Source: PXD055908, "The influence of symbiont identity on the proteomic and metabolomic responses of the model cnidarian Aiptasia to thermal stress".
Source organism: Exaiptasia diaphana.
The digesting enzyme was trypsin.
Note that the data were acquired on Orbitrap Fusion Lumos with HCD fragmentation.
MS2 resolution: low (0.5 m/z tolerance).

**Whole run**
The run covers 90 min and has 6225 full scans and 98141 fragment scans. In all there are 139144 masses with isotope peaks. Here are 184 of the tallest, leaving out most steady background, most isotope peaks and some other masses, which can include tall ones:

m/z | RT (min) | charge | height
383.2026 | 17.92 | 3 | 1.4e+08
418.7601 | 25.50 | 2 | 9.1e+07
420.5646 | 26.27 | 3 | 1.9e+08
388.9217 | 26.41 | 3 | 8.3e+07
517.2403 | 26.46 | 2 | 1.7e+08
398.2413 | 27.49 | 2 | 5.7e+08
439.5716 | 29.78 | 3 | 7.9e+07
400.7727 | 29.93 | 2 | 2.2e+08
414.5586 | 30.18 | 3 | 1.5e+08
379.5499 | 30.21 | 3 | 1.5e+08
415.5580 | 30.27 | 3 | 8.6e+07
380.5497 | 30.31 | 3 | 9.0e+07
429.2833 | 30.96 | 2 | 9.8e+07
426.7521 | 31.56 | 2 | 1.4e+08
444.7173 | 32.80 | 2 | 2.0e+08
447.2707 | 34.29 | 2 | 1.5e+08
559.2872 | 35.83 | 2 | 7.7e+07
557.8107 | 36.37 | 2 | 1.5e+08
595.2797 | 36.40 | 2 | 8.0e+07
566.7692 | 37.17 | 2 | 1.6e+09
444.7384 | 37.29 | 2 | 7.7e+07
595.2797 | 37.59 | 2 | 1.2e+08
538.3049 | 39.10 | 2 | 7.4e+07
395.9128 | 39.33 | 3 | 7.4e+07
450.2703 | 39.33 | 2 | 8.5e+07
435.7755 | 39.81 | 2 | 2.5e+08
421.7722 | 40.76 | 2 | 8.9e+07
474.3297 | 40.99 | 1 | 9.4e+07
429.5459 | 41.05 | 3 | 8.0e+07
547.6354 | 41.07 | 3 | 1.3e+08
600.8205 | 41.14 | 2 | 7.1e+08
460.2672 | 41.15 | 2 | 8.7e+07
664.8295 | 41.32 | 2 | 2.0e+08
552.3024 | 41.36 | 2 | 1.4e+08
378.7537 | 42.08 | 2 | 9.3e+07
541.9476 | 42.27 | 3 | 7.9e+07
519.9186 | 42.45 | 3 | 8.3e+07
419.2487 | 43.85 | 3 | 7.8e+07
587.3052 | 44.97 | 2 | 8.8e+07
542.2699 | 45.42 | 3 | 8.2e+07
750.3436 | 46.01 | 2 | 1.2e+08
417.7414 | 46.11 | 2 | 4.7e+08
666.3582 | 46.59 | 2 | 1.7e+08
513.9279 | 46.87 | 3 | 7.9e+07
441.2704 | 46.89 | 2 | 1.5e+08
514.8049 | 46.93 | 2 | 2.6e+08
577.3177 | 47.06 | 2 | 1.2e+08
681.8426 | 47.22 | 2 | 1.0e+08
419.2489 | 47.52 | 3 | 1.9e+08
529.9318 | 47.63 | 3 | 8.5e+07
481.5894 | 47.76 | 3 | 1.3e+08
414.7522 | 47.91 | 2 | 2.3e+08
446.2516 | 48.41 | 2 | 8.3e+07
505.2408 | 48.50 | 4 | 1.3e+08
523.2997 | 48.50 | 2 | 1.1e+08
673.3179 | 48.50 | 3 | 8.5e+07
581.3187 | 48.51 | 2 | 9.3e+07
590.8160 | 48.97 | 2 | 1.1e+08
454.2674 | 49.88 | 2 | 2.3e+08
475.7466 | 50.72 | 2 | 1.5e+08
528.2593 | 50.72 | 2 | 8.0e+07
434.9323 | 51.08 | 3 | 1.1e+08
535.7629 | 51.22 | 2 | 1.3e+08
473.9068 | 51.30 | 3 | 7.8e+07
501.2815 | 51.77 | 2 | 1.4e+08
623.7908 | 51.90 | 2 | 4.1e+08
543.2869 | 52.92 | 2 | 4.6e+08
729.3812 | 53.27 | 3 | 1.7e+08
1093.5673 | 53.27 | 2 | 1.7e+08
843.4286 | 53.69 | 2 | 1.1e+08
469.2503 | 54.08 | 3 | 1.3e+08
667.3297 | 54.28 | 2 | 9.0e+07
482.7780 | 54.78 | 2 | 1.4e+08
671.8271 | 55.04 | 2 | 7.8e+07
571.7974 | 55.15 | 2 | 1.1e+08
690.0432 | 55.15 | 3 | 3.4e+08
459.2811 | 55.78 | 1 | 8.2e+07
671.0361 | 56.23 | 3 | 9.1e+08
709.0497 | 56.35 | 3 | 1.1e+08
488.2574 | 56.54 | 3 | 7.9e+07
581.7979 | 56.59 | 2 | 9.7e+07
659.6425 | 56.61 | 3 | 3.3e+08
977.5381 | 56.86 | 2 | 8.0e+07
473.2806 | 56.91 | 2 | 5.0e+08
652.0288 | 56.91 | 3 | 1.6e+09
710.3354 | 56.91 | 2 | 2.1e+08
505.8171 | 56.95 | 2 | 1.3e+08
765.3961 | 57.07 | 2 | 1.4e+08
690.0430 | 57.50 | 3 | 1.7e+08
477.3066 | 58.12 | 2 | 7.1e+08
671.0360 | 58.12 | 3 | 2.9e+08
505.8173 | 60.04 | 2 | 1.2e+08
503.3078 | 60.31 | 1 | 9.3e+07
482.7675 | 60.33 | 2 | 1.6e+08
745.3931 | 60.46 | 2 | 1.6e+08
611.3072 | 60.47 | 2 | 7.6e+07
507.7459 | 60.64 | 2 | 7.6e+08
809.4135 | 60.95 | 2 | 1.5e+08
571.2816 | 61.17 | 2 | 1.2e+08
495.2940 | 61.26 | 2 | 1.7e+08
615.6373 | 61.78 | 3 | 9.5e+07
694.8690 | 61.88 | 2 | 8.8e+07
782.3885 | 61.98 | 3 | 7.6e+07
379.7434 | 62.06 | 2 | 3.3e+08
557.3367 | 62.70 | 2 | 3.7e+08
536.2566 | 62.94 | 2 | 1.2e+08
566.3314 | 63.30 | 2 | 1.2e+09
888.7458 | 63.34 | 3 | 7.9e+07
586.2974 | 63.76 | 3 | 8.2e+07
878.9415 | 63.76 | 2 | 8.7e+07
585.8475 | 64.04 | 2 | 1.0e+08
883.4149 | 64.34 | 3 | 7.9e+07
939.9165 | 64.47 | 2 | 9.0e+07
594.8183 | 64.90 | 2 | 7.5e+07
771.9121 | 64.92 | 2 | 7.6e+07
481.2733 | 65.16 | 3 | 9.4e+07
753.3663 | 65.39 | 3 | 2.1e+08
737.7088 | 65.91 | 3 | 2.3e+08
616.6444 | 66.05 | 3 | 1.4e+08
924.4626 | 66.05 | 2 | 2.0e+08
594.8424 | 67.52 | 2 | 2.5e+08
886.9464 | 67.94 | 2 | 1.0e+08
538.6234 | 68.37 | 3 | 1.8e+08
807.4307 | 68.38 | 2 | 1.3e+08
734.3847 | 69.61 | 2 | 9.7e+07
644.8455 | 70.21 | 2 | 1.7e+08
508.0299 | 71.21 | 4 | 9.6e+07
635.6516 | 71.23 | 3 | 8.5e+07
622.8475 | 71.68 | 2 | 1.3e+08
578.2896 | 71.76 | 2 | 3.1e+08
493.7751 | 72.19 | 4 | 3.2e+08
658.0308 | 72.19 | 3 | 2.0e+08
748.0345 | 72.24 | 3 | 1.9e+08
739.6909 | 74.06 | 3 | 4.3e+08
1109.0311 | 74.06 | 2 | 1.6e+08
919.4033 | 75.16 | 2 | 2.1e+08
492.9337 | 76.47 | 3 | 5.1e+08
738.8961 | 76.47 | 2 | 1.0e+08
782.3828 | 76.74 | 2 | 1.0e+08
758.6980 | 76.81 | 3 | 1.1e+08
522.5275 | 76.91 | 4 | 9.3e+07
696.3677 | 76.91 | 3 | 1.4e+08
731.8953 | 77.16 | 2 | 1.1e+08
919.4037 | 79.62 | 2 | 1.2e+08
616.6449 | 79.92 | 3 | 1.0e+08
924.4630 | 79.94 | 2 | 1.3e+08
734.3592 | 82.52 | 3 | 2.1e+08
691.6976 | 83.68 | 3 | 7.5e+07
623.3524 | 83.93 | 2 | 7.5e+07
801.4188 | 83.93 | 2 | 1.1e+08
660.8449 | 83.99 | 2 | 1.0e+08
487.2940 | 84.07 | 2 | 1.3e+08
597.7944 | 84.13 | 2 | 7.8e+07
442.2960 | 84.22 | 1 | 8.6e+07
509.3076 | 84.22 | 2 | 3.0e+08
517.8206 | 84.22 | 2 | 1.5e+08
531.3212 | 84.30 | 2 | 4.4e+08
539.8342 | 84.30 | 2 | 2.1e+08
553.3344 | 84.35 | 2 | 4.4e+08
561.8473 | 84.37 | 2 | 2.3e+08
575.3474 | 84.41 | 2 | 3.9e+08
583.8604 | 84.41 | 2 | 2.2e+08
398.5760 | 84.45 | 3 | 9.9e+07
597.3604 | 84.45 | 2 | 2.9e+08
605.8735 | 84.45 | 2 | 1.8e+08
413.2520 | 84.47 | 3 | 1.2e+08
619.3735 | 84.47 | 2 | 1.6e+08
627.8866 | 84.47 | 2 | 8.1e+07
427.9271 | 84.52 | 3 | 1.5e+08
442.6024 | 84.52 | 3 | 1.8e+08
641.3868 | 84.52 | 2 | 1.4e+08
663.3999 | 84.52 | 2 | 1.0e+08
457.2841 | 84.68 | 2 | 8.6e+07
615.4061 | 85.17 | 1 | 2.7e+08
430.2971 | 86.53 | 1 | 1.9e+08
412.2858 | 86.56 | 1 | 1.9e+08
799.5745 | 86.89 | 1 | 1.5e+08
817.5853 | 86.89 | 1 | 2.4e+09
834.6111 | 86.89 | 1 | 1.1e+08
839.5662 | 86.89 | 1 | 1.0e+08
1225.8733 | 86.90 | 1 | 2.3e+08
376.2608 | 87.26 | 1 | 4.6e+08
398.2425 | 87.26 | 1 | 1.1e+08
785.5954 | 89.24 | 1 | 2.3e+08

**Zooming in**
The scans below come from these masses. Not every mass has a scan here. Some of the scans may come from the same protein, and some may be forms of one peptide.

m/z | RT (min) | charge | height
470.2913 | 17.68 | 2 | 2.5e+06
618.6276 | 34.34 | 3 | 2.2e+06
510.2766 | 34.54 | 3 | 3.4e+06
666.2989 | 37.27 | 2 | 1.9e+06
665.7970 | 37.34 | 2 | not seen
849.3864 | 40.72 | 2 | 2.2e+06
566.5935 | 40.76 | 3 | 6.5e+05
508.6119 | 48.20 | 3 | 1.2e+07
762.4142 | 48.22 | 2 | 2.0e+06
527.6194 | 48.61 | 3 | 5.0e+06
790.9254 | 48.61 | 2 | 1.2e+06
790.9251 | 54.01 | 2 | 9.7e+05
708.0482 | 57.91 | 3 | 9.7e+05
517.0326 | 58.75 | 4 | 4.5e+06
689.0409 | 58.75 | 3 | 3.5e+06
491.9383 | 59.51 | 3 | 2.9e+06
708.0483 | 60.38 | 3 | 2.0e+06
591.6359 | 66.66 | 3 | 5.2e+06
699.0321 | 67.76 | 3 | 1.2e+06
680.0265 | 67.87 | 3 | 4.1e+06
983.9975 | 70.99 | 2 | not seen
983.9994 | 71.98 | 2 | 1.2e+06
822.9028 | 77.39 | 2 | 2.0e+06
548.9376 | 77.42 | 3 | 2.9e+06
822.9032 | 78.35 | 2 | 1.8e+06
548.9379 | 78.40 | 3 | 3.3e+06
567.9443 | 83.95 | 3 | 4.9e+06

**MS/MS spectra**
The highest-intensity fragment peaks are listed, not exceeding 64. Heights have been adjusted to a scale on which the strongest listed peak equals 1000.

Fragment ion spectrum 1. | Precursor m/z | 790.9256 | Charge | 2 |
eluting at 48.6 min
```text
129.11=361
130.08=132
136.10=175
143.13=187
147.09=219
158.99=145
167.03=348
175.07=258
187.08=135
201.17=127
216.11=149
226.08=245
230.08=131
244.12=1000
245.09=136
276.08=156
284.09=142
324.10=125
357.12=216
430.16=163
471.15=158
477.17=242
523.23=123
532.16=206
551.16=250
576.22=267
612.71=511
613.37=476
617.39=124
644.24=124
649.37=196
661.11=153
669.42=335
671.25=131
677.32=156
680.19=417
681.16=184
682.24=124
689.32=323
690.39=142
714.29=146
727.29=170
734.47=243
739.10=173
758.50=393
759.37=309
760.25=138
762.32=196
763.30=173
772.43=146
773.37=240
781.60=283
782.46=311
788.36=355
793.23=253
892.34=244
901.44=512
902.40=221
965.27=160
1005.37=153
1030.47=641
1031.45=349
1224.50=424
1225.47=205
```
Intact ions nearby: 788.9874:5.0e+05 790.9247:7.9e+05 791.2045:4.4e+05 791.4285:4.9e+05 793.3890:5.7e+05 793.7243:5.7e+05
Shortlist: {"NEIH[Carbamidomethyl]EIVLVGGSTR": "90%"}
From: Heat shock protein 70 (A0A913Y9W6)
Explained peaks: y1+ 175.07 | y2+ 276.08 | y5+ 477.17 | y6+ 576.22 | y7+ 689.32 | y8+ 788.36 | y9+ 901.44 | y10+ 1030.47 | y11+ 1224.50 | y11++ 612.71 | y12++ 669.42 | b2+ 244.12 | b3+ 357.12 | b4+ 551.16 | b5+ 680.19 | b6+ 793.23 | b7+ 892.34 | b8+ 1005.37 | y7-H2O+ 671.25 | b2-H2O+ 226.08 | a2+ 216.11 | a4+ 523.23 | b5+ isotope 681.16 | y7+ isotope 690.39 | y9+ isotope 902.40 | y10+ isotope 1031.45 | y11+ isotope 1225.47

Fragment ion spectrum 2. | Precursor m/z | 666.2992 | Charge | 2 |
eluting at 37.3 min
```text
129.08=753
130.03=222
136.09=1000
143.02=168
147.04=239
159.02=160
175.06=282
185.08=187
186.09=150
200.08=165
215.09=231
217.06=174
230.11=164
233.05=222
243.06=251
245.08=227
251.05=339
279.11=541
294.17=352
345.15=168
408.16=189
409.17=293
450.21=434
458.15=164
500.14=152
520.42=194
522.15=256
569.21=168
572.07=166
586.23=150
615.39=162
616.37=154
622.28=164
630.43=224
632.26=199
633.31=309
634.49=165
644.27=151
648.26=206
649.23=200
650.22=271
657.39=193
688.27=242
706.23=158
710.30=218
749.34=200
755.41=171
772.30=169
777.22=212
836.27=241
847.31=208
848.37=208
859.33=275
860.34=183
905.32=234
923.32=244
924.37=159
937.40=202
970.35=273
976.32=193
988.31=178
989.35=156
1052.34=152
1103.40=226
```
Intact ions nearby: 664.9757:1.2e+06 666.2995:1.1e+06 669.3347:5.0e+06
Shortlist: {"YDESSVQLDM[Oxidation]K isolated at M+1": "99%"}
From: Heat shock protein 70 (A0A913Y9W6)
Explained peaks: y1+ 147.04 | y2+ 294.17 | y3+ 409.17 | y4+ 522.15 | y5+ 650.22 | y6+ 749.34 | y7+ 836.27 | y8+ 923.32 | y9+ 1052.34 | b2+ 279.11 | b3+ 408.16 | y1-H2O+ 129.08 | y5-H2O+ 632.26 | y5-NH3+ 633.31 | a2+ 251.05 | b8-NH3+ or y8-H2O+ 905.32 | y5-NH3+ isotope 634.49 | y8+ isotope 924.37

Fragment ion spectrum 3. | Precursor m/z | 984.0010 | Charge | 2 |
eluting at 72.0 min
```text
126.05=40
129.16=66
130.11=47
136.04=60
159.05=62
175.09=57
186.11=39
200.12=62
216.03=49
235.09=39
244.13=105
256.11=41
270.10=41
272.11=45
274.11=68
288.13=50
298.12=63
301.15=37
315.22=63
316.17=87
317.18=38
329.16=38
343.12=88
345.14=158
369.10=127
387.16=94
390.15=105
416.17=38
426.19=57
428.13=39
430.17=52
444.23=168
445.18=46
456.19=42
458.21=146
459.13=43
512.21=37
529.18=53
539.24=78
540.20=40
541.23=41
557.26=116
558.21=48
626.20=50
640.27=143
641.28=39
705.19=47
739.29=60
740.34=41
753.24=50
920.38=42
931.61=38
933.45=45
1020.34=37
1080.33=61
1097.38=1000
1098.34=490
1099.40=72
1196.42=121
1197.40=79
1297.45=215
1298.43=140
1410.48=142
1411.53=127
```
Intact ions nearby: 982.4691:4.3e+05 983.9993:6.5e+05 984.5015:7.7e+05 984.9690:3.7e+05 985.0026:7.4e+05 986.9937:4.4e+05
Shortlist: {"[Carbamidomethyl]-ITDAVITVPAYFNDSQR": "60%"}
From: Heat shock protein 70 (A0A913Y9W6), if the peptide is right
Explained peaks: y1+ 175.09 | y3+ 390.15 | y9+ 1097.38 | y10+ 1196.42 | y11+ 1297.45 | y12+ 1410.48 | b2+ 272.11 | b3+ 387.16 | b4+ 458.21 | b5+ 557.26 | y9-NH3+ 1080.33 | y11-H2O++ 640.27 | b3-H2O+ 369.10 | b5-H2O+ 539.24 | b7-H2O+ 753.24 | a2+ 244.13 | a4+ 430.17 | a5+ 529.18 | immonium Y 136.04 | b4+ isotope 459.13 | b5+ isotope 558.21 | y9+ isotope 1098.34 | y10+ isotope 1197.40 | y11+ isotope 1298.43 | y12+ isotope 1411.53

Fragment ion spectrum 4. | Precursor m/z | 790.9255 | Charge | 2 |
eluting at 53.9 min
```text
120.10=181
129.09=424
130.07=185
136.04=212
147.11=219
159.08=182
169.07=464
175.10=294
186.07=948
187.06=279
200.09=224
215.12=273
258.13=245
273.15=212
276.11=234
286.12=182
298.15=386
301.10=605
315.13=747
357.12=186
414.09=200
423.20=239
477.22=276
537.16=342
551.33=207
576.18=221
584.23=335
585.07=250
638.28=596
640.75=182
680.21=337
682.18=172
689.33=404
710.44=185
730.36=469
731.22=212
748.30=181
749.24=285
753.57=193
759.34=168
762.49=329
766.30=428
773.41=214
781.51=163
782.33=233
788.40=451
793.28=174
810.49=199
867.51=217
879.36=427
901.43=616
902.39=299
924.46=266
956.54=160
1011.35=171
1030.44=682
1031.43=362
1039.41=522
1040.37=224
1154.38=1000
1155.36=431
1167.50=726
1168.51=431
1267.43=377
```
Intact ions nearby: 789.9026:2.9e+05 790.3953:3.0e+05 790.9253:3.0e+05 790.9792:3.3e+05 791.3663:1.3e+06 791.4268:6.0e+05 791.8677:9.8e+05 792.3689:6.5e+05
Shortlist: {"[Carbamidomethyl]-NEIHEIVLVGGSTR": "40%", "NE[Carbamidomethyl]IHEIVLVGGSTR": "35%"}
These differ only in where the modification sits.
From: Heat shock protein 70 (A0A913Y9W6), if the peptide is right
Explained peaks for the leading candidate: y1+ 175.10 | y2+ 276.11 | y5+ 477.22 | y6+ 576.18 | y7+ 689.33 | y8+ 788.40 | y9+ 901.43 | y10+ 1030.44 | y11+ 1167.50 | y11++ 584.23 | y12++ 640.75 | b2+ 301.10 | b3+ 414.09 | b5+ 680.21 | b6+ 793.28 | y2-H2O+ 258.13 | a2+ 273.15 | y9+ isotope 902.39 | y10+ isotope 1031.43 | y11+ isotope 1168.51

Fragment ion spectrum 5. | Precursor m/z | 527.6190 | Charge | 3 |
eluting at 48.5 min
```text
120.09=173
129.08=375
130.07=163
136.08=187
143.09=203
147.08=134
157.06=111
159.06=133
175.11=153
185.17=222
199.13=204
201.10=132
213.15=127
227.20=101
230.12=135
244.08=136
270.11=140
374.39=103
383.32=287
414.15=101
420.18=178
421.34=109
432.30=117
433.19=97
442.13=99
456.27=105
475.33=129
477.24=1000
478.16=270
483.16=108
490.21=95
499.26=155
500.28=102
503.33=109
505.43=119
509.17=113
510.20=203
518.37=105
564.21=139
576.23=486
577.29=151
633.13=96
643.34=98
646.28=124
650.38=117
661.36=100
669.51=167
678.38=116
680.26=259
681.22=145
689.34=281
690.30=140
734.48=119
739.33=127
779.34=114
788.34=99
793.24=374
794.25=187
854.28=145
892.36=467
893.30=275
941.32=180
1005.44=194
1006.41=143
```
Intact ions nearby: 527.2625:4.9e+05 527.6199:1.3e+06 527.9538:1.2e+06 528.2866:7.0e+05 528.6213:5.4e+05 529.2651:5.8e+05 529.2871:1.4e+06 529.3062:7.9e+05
Shortlist: {"NEIH[Carbamidomethyl]EIVLVGGSTR": "50%", "NEIHE[Carbamidomethyl]IVLVGGSTR": "20%"}
These differ only in where the modification sits.
From: Heat shock protein 70 (A0A913Y9W6), if the peptide is right
Explained peaks for the leading candidate: y1+ 175.11 | y4+ 420.18 | y5+ 477.24 | y6+ 576.23 | y7+ 689.34 | y8+ 788.34 | y12++ 669.51 | b2+ 244.08 | b5+ 680.26 | b6+ 793.24 | b7+ 892.36 | b8+ 1005.44 | b8++ 503.33 | y1-H2O+ 157.06 | y5+ isotope 478.16 | y6+ isotope 577.29 | b5+ isotope 681.22 | y7+ isotope 690.30 | b6+ isotope 794.25 | b7+ isotope 893.30 | b8+ isotope 1006.41

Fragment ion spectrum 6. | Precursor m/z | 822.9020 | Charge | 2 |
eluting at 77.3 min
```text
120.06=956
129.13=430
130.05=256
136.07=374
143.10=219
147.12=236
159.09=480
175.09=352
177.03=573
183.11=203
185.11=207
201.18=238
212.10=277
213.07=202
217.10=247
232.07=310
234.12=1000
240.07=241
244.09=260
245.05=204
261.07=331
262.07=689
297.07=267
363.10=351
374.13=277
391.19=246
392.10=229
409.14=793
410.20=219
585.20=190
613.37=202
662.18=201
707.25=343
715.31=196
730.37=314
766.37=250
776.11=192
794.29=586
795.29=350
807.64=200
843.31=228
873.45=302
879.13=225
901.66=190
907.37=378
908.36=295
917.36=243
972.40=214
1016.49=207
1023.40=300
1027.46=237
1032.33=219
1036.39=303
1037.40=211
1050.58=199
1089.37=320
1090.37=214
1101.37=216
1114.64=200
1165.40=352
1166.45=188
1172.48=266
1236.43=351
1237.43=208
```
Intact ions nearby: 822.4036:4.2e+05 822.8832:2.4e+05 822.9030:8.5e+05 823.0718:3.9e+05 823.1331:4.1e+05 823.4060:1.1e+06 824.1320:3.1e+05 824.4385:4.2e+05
Shortlist: {"NFFAEEISSM[Oxidation]VLNK": "99%"}
From: Heat shock protein 70 (A0A913Y9W6)
Explained peaks: y1+ 147.12 | y2+ 261.07 | y3+ 374.13 | y6+ 707.25 | y7+ 794.29 | y8+ 907.37 | y9+ 1036.39 | y10+ 1165.40 | y11+ 1236.43 | b2+ 262.07 | b3+ 409.14 | b10+ 1172.48 | b3-H2O+ 391.19 | a2+ 234.12 | b2-H2O+ or y2-NH3+ 244.09 | immonium F 120.06 | b3+ isotope 410.20 | y7+ isotope 795.29 | y9+ isotope 1037.40 | y10+ isotope 1166.45 | y11+ isotope 1237.43

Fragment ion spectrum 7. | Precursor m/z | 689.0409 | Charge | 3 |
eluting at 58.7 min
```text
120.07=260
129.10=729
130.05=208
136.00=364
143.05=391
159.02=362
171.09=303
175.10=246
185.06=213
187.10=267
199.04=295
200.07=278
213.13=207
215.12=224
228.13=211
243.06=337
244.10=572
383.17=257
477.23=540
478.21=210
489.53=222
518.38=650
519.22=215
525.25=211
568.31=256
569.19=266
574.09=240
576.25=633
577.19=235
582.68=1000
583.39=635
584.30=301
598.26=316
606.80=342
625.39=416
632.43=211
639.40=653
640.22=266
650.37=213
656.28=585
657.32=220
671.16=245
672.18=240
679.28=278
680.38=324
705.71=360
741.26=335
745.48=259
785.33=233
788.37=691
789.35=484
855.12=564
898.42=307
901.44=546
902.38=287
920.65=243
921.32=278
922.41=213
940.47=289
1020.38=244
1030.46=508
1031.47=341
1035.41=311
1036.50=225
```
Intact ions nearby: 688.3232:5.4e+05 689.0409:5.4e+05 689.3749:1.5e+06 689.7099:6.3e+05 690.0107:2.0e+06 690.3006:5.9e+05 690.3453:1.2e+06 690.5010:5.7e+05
Against scan 1, the neutral mass is about 484.26 Da heavier. The peaks in common include scan 1's y1+, y5+, y6+, y8+, y9+ and y10+. Moved by the same mass, divided by the ion's charge: that scan's b4+ to 1035.41 (b10+ here), y11++ to 855.12 (y16++ here).
Shortlist: {"DAGLGKNEIHEIVLVGGSTR": "99%"}
From: Heat shock protein 70 (A0A913Y9W6)
Explained peaks: y1+ 175.10 | y5+ 477.23 | y6+ 576.25 | y8+ 788.37 | y9+ 901.44 | y10+ 1030.46 | y13++ 705.71 | y16++ 855.12 | y18++ 940.47 | b2+ 187.10 | b3+ 244.10 | b7+ 656.28 | b8+ 785.33 | b9+ 898.42 | b10+ 1035.41 | b10++ 518.38 | b11++ 582.68 | b12++ 639.40 | b14++ 745.48 | b17+++ 568.31 | b6-NH3+ 525.25 | a2+ 159.02 | y5+ isotope 478.21 | y6+ isotope 577.19 | b7+ isotope 657.32 | y9+ isotope 902.38 | y10+ isotope 1031.47 | b10+ isotope 1036.50

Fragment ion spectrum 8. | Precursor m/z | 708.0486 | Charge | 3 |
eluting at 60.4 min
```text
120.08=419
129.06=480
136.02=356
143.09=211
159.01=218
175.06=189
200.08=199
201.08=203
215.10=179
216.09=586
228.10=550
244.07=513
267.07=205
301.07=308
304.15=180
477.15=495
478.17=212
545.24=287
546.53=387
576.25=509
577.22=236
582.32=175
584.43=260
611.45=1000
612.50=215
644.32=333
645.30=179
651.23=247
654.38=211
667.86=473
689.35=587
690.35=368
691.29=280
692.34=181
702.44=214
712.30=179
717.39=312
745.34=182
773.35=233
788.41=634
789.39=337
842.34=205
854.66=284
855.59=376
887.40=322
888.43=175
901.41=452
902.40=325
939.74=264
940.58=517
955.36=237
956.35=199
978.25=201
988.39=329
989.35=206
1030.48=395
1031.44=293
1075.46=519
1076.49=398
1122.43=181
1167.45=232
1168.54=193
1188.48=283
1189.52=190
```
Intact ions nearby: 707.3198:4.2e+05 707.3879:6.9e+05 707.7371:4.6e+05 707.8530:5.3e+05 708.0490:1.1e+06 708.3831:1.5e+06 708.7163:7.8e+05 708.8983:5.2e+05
Shortlist: {"D[Carbamidomethyl]AGLGKNEIHEIVLVGGSTR": "45%", "[Carbamidomethyl]-DAGLGKNEIHEIVLVGGSTR": "20%", "DAGLGKNE[Carbamidomethyl]IHEIVLVGGSTR": "5%"}
These differ only in where the modification sits.
From: Heat shock protein 70 (A0A913Y9W6), if the peptide is right
Explained peaks for the leading candidate: y1+ 175.06 | y5+ 477.15 | y6+ 576.25 | y7+ 689.35 | y8+ 788.41 | y9+ 901.41 | y10+ 1030.48 | y11+ 1167.45 | y11++ 584.43 | b2+ 244.07 | b3+ 301.07 | b8+ 842.34 | b9+ 955.36 | b10++ 546.53 | b11++ 611.45 | b12++ 667.86 | b13++ 717.39 | b6-NH3+ 582.32 | a2+ 216.09 | y6+ isotope 577.22 | y8+ isotope 789.39 | y9+ isotope 902.40 | y10+ isotope 1031.44 | y11+ isotope 1168.54

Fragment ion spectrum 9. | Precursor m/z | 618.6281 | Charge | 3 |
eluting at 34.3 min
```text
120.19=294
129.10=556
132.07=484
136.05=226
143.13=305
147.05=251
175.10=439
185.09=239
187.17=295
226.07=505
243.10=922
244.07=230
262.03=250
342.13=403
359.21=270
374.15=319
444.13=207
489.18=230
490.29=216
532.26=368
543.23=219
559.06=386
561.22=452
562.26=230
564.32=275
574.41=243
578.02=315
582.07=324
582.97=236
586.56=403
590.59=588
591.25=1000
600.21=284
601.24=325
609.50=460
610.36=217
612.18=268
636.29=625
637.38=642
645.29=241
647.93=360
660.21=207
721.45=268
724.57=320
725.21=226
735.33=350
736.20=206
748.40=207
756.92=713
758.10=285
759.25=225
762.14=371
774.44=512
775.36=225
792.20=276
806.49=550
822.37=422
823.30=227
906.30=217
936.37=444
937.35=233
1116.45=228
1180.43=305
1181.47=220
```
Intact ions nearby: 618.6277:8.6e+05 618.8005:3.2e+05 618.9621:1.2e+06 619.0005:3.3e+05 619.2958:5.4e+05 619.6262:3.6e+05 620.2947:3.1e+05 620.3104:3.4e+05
Shortlist: {"NQVAM[Oxidation]NPM[Oxidation]NSVFDAKR": "99%"}
From: Heat shock protein 70 (A0A913Y9W6)
Explained peaks: y1+ 175.10 | y3+ 374.15 | y4+ 489.18 | y5+ 636.29 | y6+ 735.33 | y7+ 822.37 | y8+ 936.37 | y10+ 1180.43 | y10++ 591.25 | y11++ 647.93 | y12++ 721.45 | y13++ 756.92 | y14++ 806.49 | b2+ 243.10 | b3+ 342.13 | b2-NH3+ 226.07 | b5-NH3+ 543.23 | y6+ isotope 736.20 | y7+ isotope 823.30 | y8+ isotope 937.35 | y10+ isotope 1181.47

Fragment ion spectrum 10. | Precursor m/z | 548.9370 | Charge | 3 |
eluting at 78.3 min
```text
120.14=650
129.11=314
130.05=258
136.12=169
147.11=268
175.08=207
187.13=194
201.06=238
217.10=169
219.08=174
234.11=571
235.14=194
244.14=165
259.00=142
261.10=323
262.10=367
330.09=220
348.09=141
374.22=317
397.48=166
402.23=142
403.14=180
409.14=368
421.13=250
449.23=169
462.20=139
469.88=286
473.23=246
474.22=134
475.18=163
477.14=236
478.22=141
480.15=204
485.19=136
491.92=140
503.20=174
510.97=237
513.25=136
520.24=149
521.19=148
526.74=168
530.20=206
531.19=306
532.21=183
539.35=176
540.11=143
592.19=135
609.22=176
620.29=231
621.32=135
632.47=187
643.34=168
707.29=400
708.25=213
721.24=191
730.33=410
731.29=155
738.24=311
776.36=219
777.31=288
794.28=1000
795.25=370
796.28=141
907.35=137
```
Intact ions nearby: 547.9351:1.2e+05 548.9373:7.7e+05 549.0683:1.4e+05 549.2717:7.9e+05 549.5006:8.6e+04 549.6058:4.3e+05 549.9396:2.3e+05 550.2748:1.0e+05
Same neutral mass as scan 6, in a different charge state. Shared peaks include scan 6's b2+, b3+, y1+, y2+, y3+, y6+, y7+ and y8+.
Shortlist: {"NFFAEEISSM[Oxidation]VLNK": "99%"}
From: Heat shock protein 70 (A0A913Y9W6)
Explained peaks: y1+ 147.11 | y2+ 261.10 | y3+ 374.22 | y4+ 473.23 | y5+ 620.29 | y6+ 707.29 | y7+ 794.28 | y8+ 907.35 | b2+ 262.10 | b3+ 409.14 | b4+ 480.15 | b5+ 609.22 | b6+ 738.24 | b8++ 469.88 | b9++ 513.25 | y1-H2O+ 129.11 | b4-H2O+ 462.20 | b5-NH3+ 592.19 | b6-NH3+ 721.24 | a2+ 234.11 | b2-H2O+ or y2-NH3+ 244.14 | immonium F 120.14 | y6+ isotope 708.25 | y7+ isotope 795.25

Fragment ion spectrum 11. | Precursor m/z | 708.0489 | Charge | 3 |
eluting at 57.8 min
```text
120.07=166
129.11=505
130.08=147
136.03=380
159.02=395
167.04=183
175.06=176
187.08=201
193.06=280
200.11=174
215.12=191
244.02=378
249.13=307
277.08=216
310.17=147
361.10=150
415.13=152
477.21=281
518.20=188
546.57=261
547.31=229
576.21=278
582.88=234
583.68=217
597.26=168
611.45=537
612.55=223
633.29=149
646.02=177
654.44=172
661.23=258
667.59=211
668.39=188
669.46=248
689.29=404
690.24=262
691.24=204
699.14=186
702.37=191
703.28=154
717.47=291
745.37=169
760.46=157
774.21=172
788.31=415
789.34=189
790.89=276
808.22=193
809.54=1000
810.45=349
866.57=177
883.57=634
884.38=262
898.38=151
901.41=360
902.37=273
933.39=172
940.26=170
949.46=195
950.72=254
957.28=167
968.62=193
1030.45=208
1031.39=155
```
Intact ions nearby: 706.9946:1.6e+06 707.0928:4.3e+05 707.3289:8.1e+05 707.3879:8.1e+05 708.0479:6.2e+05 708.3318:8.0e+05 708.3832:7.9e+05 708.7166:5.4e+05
Compared with scan 7, this peptide measures about 57.02 Da heavier. Recurring here: scan 7's b3+, b9+, y1+, y5+, y6+, y8+, y9+ and y10+. Moved by the same mass, divided by the ion's charge: scan 7's b11++ to 611.45, y16++ to 883.57, y18++ to 968.62.
Shortlist: {"DAGLGKNEIH[Carbamidomethyl]EIVLVGGSTR": "60%", "DAGLGKNEIHE[Carbamidomethyl]IVLVGGSTR": "10%"}
These differ only in where the modification sits.
From: Heat shock protein 70 (A0A913Y9W6), if the peptide is right
Explained peaks for the leading candidate: y1+ 175.06 | y5+ 477.21 | y6+ 576.21 | y7+ 689.29 | y8+ 788.31 | y9+ 901.41 | y10+ 1030.45 | y12++ 669.46 | y14++ 790.89 | y16++ 883.57 | y17++ 940.26 | y18++ 968.62 | b2+ 187.08 | b3+ 244.02 | b9+ 898.38 | b11++ 611.45 | b13++ 717.47 | a2+ 159.02 | y8+ isotope 789.34 | y10+ isotope 1031.39

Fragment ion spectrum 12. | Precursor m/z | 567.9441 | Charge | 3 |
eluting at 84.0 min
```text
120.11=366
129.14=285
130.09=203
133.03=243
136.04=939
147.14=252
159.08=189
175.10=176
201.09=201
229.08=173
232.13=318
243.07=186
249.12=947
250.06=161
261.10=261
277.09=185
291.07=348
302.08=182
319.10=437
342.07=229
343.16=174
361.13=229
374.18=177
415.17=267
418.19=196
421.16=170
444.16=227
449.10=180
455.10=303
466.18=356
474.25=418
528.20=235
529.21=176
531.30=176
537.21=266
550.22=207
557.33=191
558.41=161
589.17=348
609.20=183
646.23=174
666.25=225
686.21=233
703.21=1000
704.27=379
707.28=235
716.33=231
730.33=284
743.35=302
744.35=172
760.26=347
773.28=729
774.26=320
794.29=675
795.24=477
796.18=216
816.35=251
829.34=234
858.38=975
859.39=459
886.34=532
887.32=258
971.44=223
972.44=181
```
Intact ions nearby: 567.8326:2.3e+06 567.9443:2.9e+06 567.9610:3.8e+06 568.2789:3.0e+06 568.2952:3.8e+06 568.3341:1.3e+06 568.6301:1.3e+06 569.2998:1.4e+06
Relative to scan 6, this peptide measures about 57.02 Da heavier. Shared peaks include scan 6's y1+, y2+, y3+, y6+ and y7+. Moved by the same mass: scan 6's b2+ to 319.10, b3+ to 466.18.
Shortlist: {"[Carbamidomethyl]-NFFAEEISSM[Oxidation]VLNK": "70%"}
From: Heat shock protein 70 (A0A913Y9W6), if the peptide is right
Explained peaks: y1+ 147.14 | y2+ 261.10 | y3+ 374.18 | y6+ 707.28 | y7+ 794.29 | b2+ 319.10 | b3+ 466.18 | b4+ 537.21 | b5+ 666.25 | b7++ 455.10 | y2-H2O+ 243.07 | b2-NH3+ 302.08 | b3-NH3+ 449.10 | a2+ 291.07 | immonium F 120.11

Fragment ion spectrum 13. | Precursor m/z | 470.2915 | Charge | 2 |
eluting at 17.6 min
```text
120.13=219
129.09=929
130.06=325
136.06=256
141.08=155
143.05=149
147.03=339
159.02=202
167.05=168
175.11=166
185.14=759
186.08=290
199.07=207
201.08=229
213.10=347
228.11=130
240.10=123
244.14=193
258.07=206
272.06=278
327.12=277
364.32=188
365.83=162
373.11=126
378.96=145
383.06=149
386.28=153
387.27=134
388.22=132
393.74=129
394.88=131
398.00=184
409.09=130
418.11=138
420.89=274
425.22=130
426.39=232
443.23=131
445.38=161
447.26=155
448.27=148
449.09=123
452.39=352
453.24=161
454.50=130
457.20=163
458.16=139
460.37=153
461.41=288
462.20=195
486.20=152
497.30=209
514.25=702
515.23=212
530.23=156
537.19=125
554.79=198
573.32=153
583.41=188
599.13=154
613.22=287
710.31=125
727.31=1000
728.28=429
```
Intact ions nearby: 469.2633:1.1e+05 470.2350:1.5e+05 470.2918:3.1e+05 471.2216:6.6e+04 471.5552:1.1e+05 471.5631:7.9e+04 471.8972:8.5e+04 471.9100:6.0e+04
Shortlist: {"VINVGGRPK": "99%"}
From: Heat shock protein 70 (A0A913Y9W6)
Explained peaks: y1+ 147.03 | y2+ 244.14 | y4+ 457.20 | y5+ 514.25 | y6+ 613.22 | y7+ 727.31 | y7++ 364.32 | b2+ 213.10 | b3+ 327.12 | y1-H2O+ 129.09 | y7-NH3+ 710.31 | a2+ 185.14 | parent-H2O++ 461.41 | y5+ isotope 515.23 | y7+ isotope 728.28

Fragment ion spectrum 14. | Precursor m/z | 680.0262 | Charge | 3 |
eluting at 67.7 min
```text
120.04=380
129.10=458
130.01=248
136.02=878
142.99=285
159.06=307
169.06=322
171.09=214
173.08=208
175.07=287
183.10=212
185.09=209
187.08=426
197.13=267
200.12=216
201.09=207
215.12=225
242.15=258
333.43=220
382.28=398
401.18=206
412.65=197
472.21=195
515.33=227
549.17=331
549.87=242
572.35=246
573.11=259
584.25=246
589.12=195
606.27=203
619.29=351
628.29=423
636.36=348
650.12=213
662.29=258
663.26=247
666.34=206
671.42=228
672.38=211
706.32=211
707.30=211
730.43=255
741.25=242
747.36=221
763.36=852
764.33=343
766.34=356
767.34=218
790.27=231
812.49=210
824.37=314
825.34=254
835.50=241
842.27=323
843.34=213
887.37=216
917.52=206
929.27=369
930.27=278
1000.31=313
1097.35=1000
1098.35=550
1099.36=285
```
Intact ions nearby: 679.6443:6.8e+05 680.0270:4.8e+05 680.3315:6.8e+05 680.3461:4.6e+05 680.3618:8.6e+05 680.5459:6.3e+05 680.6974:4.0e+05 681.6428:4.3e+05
Shortlist: {"KITDAVITVPAYFNDSQR": "99%"}
From: Heat shock protein 70 (A0A913Y9W6)
Explained peaks: y1+ 175.07 | y5+ 619.29 | y6+ 766.34 | y7+ 929.27 | y8+ 1000.31 | y9+ 1097.35 | y9++ 549.17 | y12++ 706.32 | b2+ 242.15 | b6+ 628.29 | b7+ 741.25 | b8+ 842.27 | immonium F 120.04 | immonium Y 136.02 | b8+ isotope 843.34 | y7+ isotope 930.27 | y9+ isotope 1098.35

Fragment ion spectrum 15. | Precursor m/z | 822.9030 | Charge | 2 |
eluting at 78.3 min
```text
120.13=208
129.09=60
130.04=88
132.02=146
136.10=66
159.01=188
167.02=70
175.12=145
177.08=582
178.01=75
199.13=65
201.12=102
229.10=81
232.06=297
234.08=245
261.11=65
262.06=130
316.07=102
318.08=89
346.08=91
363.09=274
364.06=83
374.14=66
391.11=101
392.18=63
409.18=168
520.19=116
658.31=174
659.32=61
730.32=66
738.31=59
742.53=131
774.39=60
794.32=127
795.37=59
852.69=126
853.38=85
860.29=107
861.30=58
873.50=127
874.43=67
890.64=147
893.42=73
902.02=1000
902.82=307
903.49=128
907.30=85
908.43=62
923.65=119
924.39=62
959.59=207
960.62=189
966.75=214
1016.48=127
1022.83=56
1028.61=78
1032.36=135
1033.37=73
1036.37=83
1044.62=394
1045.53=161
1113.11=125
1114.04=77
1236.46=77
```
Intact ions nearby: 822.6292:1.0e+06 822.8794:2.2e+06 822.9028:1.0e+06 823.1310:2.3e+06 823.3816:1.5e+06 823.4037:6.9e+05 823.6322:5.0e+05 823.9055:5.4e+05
The same precursor as scan 6. The peaks in common include scan 6's b2+, b3+, y2+, y3+, y7+, y8+, y9+ and y11+.
Shortlist: {"NFFAEEISSM[Oxidation]VLNK": "90%"}
From: Heat shock protein 70 (A0A913Y9W6)
Explained peaks: y2+ 261.11 | y3+ 374.14 | y7+ 794.32 | y8+ 907.30 | y9+ 1036.37 | y11+ 1236.46 | b2+ 262.06 | b3+ 409.18 | b6+ 738.31 | y1-H2O+ 129.09 | y1-NH3+ 130.04 | b3-H2O+ 391.11 | a2+ 234.08 | immonium F 120.13 | y7+ isotope 795.37 | y8+ isotope 908.43

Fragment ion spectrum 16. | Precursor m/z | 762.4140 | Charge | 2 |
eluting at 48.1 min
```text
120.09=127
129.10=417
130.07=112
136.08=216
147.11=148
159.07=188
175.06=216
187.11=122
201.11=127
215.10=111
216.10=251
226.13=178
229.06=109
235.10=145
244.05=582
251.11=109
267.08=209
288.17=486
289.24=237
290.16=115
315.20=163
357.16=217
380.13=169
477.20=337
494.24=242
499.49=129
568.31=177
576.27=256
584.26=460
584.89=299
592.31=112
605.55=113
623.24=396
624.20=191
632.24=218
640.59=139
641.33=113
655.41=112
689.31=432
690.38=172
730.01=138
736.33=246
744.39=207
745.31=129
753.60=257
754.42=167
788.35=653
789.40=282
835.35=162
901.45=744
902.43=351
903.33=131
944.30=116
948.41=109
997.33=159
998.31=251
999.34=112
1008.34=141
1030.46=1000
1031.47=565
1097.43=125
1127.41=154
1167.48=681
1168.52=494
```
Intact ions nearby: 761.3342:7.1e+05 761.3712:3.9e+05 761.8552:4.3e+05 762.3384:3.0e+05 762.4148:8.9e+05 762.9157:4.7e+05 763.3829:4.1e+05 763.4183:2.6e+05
Relative to scan 1, this peptide measures about 57.02 Da lighter. Recurring here: scan 1's b3+, y1+, y5+, y6+, y7+, y8+, y9+ and y10+. Shifted by that mass: that scan's b4+ to 494.24, b5+ to 623.24, b6+ to 736.33, b7+ to 835.35, b8+ to 948.41.
Shortlist: {"NEIHEIVLVGGSTR": "99%"}
From: Heat shock protein 70 (A0A913Y9W6)
Explained peaks: y1+ 175.06 | y5+ 477.20 | y6+ 576.27 | y7+ 689.31 | y8+ 788.35 | y9+ 901.45 | y10+ 1030.46 | y11+ 1167.48 | y11++ 584.26 | b2+ 244.05 | b3+ 357.16 | b4+ 494.24 | b5+ 623.24 | b6+ 736.33 | b7+ 835.35 | b8+ 948.41 | b2-H2O+ 226.13 | a2+ 216.10 | parent-H2O++ 753.60 | b5+ isotope 624.20 | y7+ isotope 690.38 | y8+ isotope 789.40 | y9+ isotope 902.43 | y10+ isotope 1031.47 | y11+ isotope 1168.52

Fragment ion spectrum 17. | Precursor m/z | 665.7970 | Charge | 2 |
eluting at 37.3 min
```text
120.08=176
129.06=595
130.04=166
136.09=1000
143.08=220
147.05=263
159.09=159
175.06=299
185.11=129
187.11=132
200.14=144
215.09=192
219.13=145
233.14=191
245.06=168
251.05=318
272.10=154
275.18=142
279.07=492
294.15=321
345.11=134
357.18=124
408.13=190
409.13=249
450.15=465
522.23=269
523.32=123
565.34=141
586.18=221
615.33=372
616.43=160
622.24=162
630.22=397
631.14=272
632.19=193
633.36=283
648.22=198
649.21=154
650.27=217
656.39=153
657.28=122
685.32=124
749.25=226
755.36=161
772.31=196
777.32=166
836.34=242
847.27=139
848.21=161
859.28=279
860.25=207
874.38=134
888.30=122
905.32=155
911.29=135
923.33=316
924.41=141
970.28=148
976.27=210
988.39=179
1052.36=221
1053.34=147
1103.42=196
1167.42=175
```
Shortlist: {"YDESSVQLDM[Oxidation]K": "99%"}
From: Heat shock protein 70 (A0A913Y9W6)
Explained peaks: y1+ 147.05 | y2+ 294.15 | y3+ 409.13 | y4+ 522.23 | y5+ 650.27 | y6+ 749.25 | y7+ 836.34 | y8+ 923.33 | y9+ 1052.36 | b2+ 279.07 | b3+ 408.13 | y1-H2O+ 129.06 | b8-NH3+ 905.32 | a2+ 251.05 | y10+ or b10-NH3+ 1167.42 | y4+ isotope 523.32 | y8+ isotope 924.41 | y9+ isotope 1053.34

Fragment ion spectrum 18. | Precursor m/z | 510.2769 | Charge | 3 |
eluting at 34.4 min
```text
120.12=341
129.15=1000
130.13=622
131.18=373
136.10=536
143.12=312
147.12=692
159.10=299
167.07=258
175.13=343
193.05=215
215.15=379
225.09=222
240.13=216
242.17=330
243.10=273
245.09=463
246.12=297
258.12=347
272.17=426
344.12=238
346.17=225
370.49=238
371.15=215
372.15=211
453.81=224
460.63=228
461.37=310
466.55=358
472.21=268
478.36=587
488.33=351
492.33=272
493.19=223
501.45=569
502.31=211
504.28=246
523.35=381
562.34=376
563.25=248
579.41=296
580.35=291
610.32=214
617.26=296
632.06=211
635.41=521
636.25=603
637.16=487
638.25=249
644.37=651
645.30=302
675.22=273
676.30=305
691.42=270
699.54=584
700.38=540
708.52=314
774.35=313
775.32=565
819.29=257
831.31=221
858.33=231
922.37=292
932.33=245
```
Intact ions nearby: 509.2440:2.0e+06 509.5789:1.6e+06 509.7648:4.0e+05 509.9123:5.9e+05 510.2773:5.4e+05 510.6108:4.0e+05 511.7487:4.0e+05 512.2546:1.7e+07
Shortlist: {"IQEILSDH[Carbamidomethyl]FNKK": "55%", "IQEILSD[Carbamidomethyl]HFNKK": "20%"}
These differ only in where the modification sits.
From: Heat shock protein 70 (A0A913Y9W6), if the peptide is right
Explained peaks for the leading candidate: y1+ 147.12 | y7+ 932.33 | y8++ 523.35 | y10++ 644.37 | y11++ 708.52 | b2+ 242.17 | b3+ 371.15 | y1-H2O+ 129.15 | b2-NH3+ 225.09 | b5-H2O+ 579.41 | parent-H2O+++ 504.28 | immonium F 120.12

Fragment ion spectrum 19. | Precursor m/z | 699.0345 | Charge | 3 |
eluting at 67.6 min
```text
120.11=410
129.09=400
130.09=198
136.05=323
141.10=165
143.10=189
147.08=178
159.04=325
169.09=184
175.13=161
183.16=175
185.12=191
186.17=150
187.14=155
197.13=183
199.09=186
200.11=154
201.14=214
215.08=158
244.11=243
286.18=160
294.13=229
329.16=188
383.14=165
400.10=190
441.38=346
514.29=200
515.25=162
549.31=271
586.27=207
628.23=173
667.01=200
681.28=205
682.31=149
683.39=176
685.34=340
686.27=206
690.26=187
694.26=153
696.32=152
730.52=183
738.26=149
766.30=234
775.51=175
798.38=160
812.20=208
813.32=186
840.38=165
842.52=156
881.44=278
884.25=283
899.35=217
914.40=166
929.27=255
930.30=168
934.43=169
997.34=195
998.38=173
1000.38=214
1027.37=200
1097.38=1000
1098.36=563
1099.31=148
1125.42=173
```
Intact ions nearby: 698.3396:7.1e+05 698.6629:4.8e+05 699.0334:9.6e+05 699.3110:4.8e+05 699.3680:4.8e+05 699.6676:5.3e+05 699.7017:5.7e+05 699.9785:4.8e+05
Shortlist: {"[Carbamidomethyl]-KITDAVITVPAYFNDSQR": "40%", "KITD[Carbamidomethyl]AVITVPAYFNDSQR": "30%"}
These differ only in where the modification sits.
From: Heat shock protein 70 (A0A913Y9W6), if the peptide is right
Explained peaks for the leading candidate: y1+ 175.13 | y6+ 766.30 | y7+ 929.27 | y8+ 1000.38 | y9+ 1097.38 | y9++ 549.31 | b3+ 400.10 | b5+ 586.27 | b6+ 685.34 | b7+ 798.38 | b3-NH3+ 383.14 | b8-H2O+ 881.44 | y16++ or b8+ 899.35 | immonium F 120.11 | immonium Y 136.05 | y7+ isotope 930.30 | y9+ isotope 1098.36

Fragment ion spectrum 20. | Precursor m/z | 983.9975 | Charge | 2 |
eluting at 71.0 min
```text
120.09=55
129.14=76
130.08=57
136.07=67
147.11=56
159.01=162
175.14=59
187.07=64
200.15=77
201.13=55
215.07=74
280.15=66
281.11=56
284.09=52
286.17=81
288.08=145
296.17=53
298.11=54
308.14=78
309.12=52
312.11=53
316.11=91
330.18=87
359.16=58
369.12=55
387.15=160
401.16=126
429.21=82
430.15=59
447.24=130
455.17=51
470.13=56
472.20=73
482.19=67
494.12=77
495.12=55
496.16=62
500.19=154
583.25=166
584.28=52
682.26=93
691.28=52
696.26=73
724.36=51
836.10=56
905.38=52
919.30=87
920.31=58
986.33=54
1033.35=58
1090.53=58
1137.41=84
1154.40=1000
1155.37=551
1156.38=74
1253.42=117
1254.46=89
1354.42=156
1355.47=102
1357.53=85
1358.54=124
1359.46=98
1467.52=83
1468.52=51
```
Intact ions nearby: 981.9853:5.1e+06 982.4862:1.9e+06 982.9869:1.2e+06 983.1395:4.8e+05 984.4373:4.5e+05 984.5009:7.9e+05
Shortlist: not identified

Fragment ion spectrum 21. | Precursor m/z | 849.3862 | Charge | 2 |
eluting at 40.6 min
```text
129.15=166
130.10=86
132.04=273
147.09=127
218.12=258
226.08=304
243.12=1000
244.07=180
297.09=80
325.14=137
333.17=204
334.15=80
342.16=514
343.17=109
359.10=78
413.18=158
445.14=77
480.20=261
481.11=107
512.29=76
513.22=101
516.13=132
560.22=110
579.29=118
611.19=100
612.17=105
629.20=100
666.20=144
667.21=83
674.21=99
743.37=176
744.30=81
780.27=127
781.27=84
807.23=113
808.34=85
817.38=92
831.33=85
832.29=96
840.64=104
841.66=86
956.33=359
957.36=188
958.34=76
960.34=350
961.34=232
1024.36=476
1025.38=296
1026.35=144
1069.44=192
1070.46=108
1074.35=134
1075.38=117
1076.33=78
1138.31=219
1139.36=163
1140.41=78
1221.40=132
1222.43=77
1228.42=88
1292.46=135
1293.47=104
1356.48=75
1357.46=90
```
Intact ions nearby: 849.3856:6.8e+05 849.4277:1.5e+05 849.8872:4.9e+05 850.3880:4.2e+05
Against scan 9, this peptide measures about 156.10 Da lighter. The peaks in common include that scan's b2+ and b3+. Shifted by that mass: that scan's y3+ to 218.12 (y2+ here), y4+ to 333.17 (y3+ here), y5+ to 480.20 (y4+ here), y6+ to 579.29 (y5+ here), y7+ to 666.20 (y6+ here).
Shortlist: {"NQVAM[Oxidation]NPM[Oxidation]NSVFDAK": "99%"}
From: Heat shock protein 70 (A0A913Y9W6)
Explained peaks: y1+ 147.09 | y2+ 218.12 | y3+ 333.17 | y4+ 480.20 | y5+ 579.29 | y6+ 666.20 | y7+ 780.27 | y9+ 1024.36 | y12+ 1356.48 | b2+ 243.12 | b3+ 342.16 | b4+ 413.18 | b5+ 560.22 | b6+ 674.21 | y1-H2O+ 129.15 | b2-NH3+ 226.08 | b3-NH3+ 325.14 | parent-H2O++ 840.64 | y4+ isotope 481.11 | y9+ isotope 1025.38

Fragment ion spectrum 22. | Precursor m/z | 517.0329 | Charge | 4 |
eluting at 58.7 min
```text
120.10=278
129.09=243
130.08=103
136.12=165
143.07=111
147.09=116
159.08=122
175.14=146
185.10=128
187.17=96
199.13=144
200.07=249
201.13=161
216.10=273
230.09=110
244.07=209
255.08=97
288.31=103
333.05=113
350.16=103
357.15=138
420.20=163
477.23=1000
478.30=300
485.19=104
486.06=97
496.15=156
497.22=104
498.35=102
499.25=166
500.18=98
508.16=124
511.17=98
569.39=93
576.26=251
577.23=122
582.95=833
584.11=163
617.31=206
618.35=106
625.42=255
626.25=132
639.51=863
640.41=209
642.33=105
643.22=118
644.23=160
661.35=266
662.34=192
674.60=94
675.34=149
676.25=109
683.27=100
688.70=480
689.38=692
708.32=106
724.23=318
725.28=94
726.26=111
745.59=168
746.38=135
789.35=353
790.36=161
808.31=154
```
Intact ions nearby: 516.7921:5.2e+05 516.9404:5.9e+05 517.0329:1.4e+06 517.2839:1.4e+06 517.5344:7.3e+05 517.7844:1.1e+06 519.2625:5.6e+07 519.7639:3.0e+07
Same neutral mass as scan 7, at another charge and at about the same time. The peaks in common include scan 7's b3+, b11++, b12++, b14++, y1+, y5+ and y6+.
Shortlist: {"DAGLGKNEIHEIVLVGGSTR": "99%"}
From: Heat shock protein 70 (A0A913Y9W6)
Explained peaks: y1+ 175.14 | y4+ 420.20 | y5+ 477.23 | y6+ 576.26 | y7+ 689.38 | b3+ 244.07 | b4+ 357.15 | b11++ 582.95 | b12++ 639.51 | b13++ 688.70 | b14++ 745.59 | a2+ 159.08 | a3+ 216.10 | y5+ isotope 478.30 | y6+ isotope 577.23

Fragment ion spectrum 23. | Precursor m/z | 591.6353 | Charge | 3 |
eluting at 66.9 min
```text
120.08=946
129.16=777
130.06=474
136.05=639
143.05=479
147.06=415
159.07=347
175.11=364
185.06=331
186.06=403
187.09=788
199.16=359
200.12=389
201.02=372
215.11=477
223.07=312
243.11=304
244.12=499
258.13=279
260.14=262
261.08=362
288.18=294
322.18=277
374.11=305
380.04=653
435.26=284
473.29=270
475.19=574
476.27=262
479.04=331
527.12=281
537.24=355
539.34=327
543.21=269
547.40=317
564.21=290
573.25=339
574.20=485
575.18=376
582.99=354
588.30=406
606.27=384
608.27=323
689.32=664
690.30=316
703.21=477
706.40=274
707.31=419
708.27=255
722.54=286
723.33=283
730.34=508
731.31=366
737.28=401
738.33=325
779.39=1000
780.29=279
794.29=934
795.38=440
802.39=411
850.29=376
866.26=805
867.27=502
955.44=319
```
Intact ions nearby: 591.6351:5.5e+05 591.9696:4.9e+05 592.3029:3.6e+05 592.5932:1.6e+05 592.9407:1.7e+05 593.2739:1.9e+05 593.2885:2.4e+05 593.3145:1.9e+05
Relative to scan 15, this peptide measures about 128.09 Da heavier. Shared peaks include that scan's y2+, y3+ and y7+. Moved by the same mass: that scan's b3+ to 537.24 (b4+ here), b6+ to 866.26 (b7+ here).
Shortlist: {"KNFFAEEISSM[Oxidation]VLNK": "99%"}
From: Heat shock protein 70 (A0A913Y9W6)
Explained peaks: y1+ 147.06 | y2+ 261.08 | y3+ 374.11 | y4+ 473.29 | y6+ 707.31 | y7+ 794.29 | b2+ 243.11 | b4+ 537.24 | b5+ 608.27 | b6+ 737.28 | b7+ 866.26 | a2+ 215.11 | immonium F 120.08 | y7+ isotope 795.38 | b7+ isotope 867.27

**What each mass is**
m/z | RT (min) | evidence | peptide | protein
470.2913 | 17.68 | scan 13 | VINVGGRPK | Heat shock protein 70 (A0A913Y9W6)
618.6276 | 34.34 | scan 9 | NQVAM[Oxidation]NPM[Oxidation]NSVFDAKR | Heat shock protein 70 (A0A913Y9W6)
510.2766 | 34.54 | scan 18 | IQEILSDH[Carbamidomethyl]FNKK (uncertain) | Heat shock protein 70 (A0A913Y9W6), if the peptide is right
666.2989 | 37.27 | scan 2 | YDESSVQLDM[Oxidation]K isolated at M+1 | Heat shock protein 70 (A0A913Y9W6)
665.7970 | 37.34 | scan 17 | YDESSVQLDM[Oxidation]K | Heat shock protein 70 (A0A913Y9W6)
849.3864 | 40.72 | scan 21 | NQVAM[Oxidation]NPM[Oxidation]NSVFDAK | Heat shock protein 70 (A0A913Y9W6)
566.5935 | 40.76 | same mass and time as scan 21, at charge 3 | NQVAM[Oxidation]NPM[Oxidation]NSVFDAK | Heat shock protein 70 (A0A913Y9W6)
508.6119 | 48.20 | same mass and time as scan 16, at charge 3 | NEIHEIVLVGGSTR | Heat shock protein 70 (A0A913Y9W6)
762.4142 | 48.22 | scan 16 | NEIHEIVLVGGSTR | Heat shock protein 70 (A0A913Y9W6)
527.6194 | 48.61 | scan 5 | NEIH[Carbamidomethyl]EIVLVGGSTR (only a guess) | Heat shock protein 70 (A0A913Y9W6), if the peptide is right
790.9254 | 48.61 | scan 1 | NEIH[Carbamidomethyl]EIVLVGGSTR | Heat shock protein 70 (A0A913Y9W6)
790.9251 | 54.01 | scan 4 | [Carbamidomethyl]-NEIHEIVLVGGSTR (only a guess) | Heat shock protein 70 (A0A913Y9W6), if the peptide is right
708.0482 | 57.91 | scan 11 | DAGLGKNEIH[Carbamidomethyl]EIVLVGGSTR (uncertain) | Heat shock protein 70 (A0A913Y9W6), if the peptide is right
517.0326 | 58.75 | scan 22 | DAGLGKNEIHEIVLVGGSTR | Heat shock protein 70 (A0A913Y9W6)
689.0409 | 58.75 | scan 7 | DAGLGKNEIHEIVLVGGSTR | Heat shock protein 70 (A0A913Y9W6)
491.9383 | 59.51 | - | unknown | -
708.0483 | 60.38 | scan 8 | D[Carbamidomethyl]AGLGKNEIHEIVLVGGSTR (only a guess) | Heat shock protein 70 (A0A913Y9W6), if the peptide is right
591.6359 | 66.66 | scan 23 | KNFFAEEISSM[Oxidation]VLNK | Heat shock protein 70 (A0A913Y9W6)
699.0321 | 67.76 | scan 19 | [Carbamidomethyl]-KITDAVITVPAYFNDSQR (only a guess) | Heat shock protein 70 (A0A913Y9W6), if the peptide is right
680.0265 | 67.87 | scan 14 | KITDAVITVPAYFNDSQR | Heat shock protein 70 (A0A913Y9W6)
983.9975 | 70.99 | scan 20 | unknown | -
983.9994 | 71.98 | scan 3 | [Carbamidomethyl]-ITDAVITVPAYFNDSQR (uncertain) | Heat shock protein 70 (A0A913Y9W6), if the peptide is right
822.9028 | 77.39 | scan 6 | NFFAEEISSM[Oxidation]VLNK | Heat shock protein 70 (A0A913Y9W6)
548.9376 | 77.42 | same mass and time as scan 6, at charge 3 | NFFAEEISSM[Oxidation]VLNK | Heat shock protein 70 (A0A913Y9W6)
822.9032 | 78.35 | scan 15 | NFFAEEISSM[Oxidation]VLNK | Heat shock protein 70 (A0A913Y9W6)
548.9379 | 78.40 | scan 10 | NFFAEEISSM[Oxidation]VLNK | Heat shock protein 70 (A0A913Y9W6)
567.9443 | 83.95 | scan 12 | [Carbamidomethyl]-NFFAEEISSM[Oxidation]VLNK (uncertain) | Heat shock protein 70 (A0A913Y9W6), if the peptide is right

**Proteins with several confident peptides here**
- Scans 1, 2, 6, 7, 9, 10, 13, 14, 15, 16, 17, 21, 22 and 23: 9 peptides of Heat shock protein 70 (A0A913Y9W6). These scans cover residues 57-72, 78-88, 94-102, 112-126, 138-155 and 323-342 of its 649 residues. Scans 3, 4, 5, 8, 11, 12, 18 and 19 may belong here too.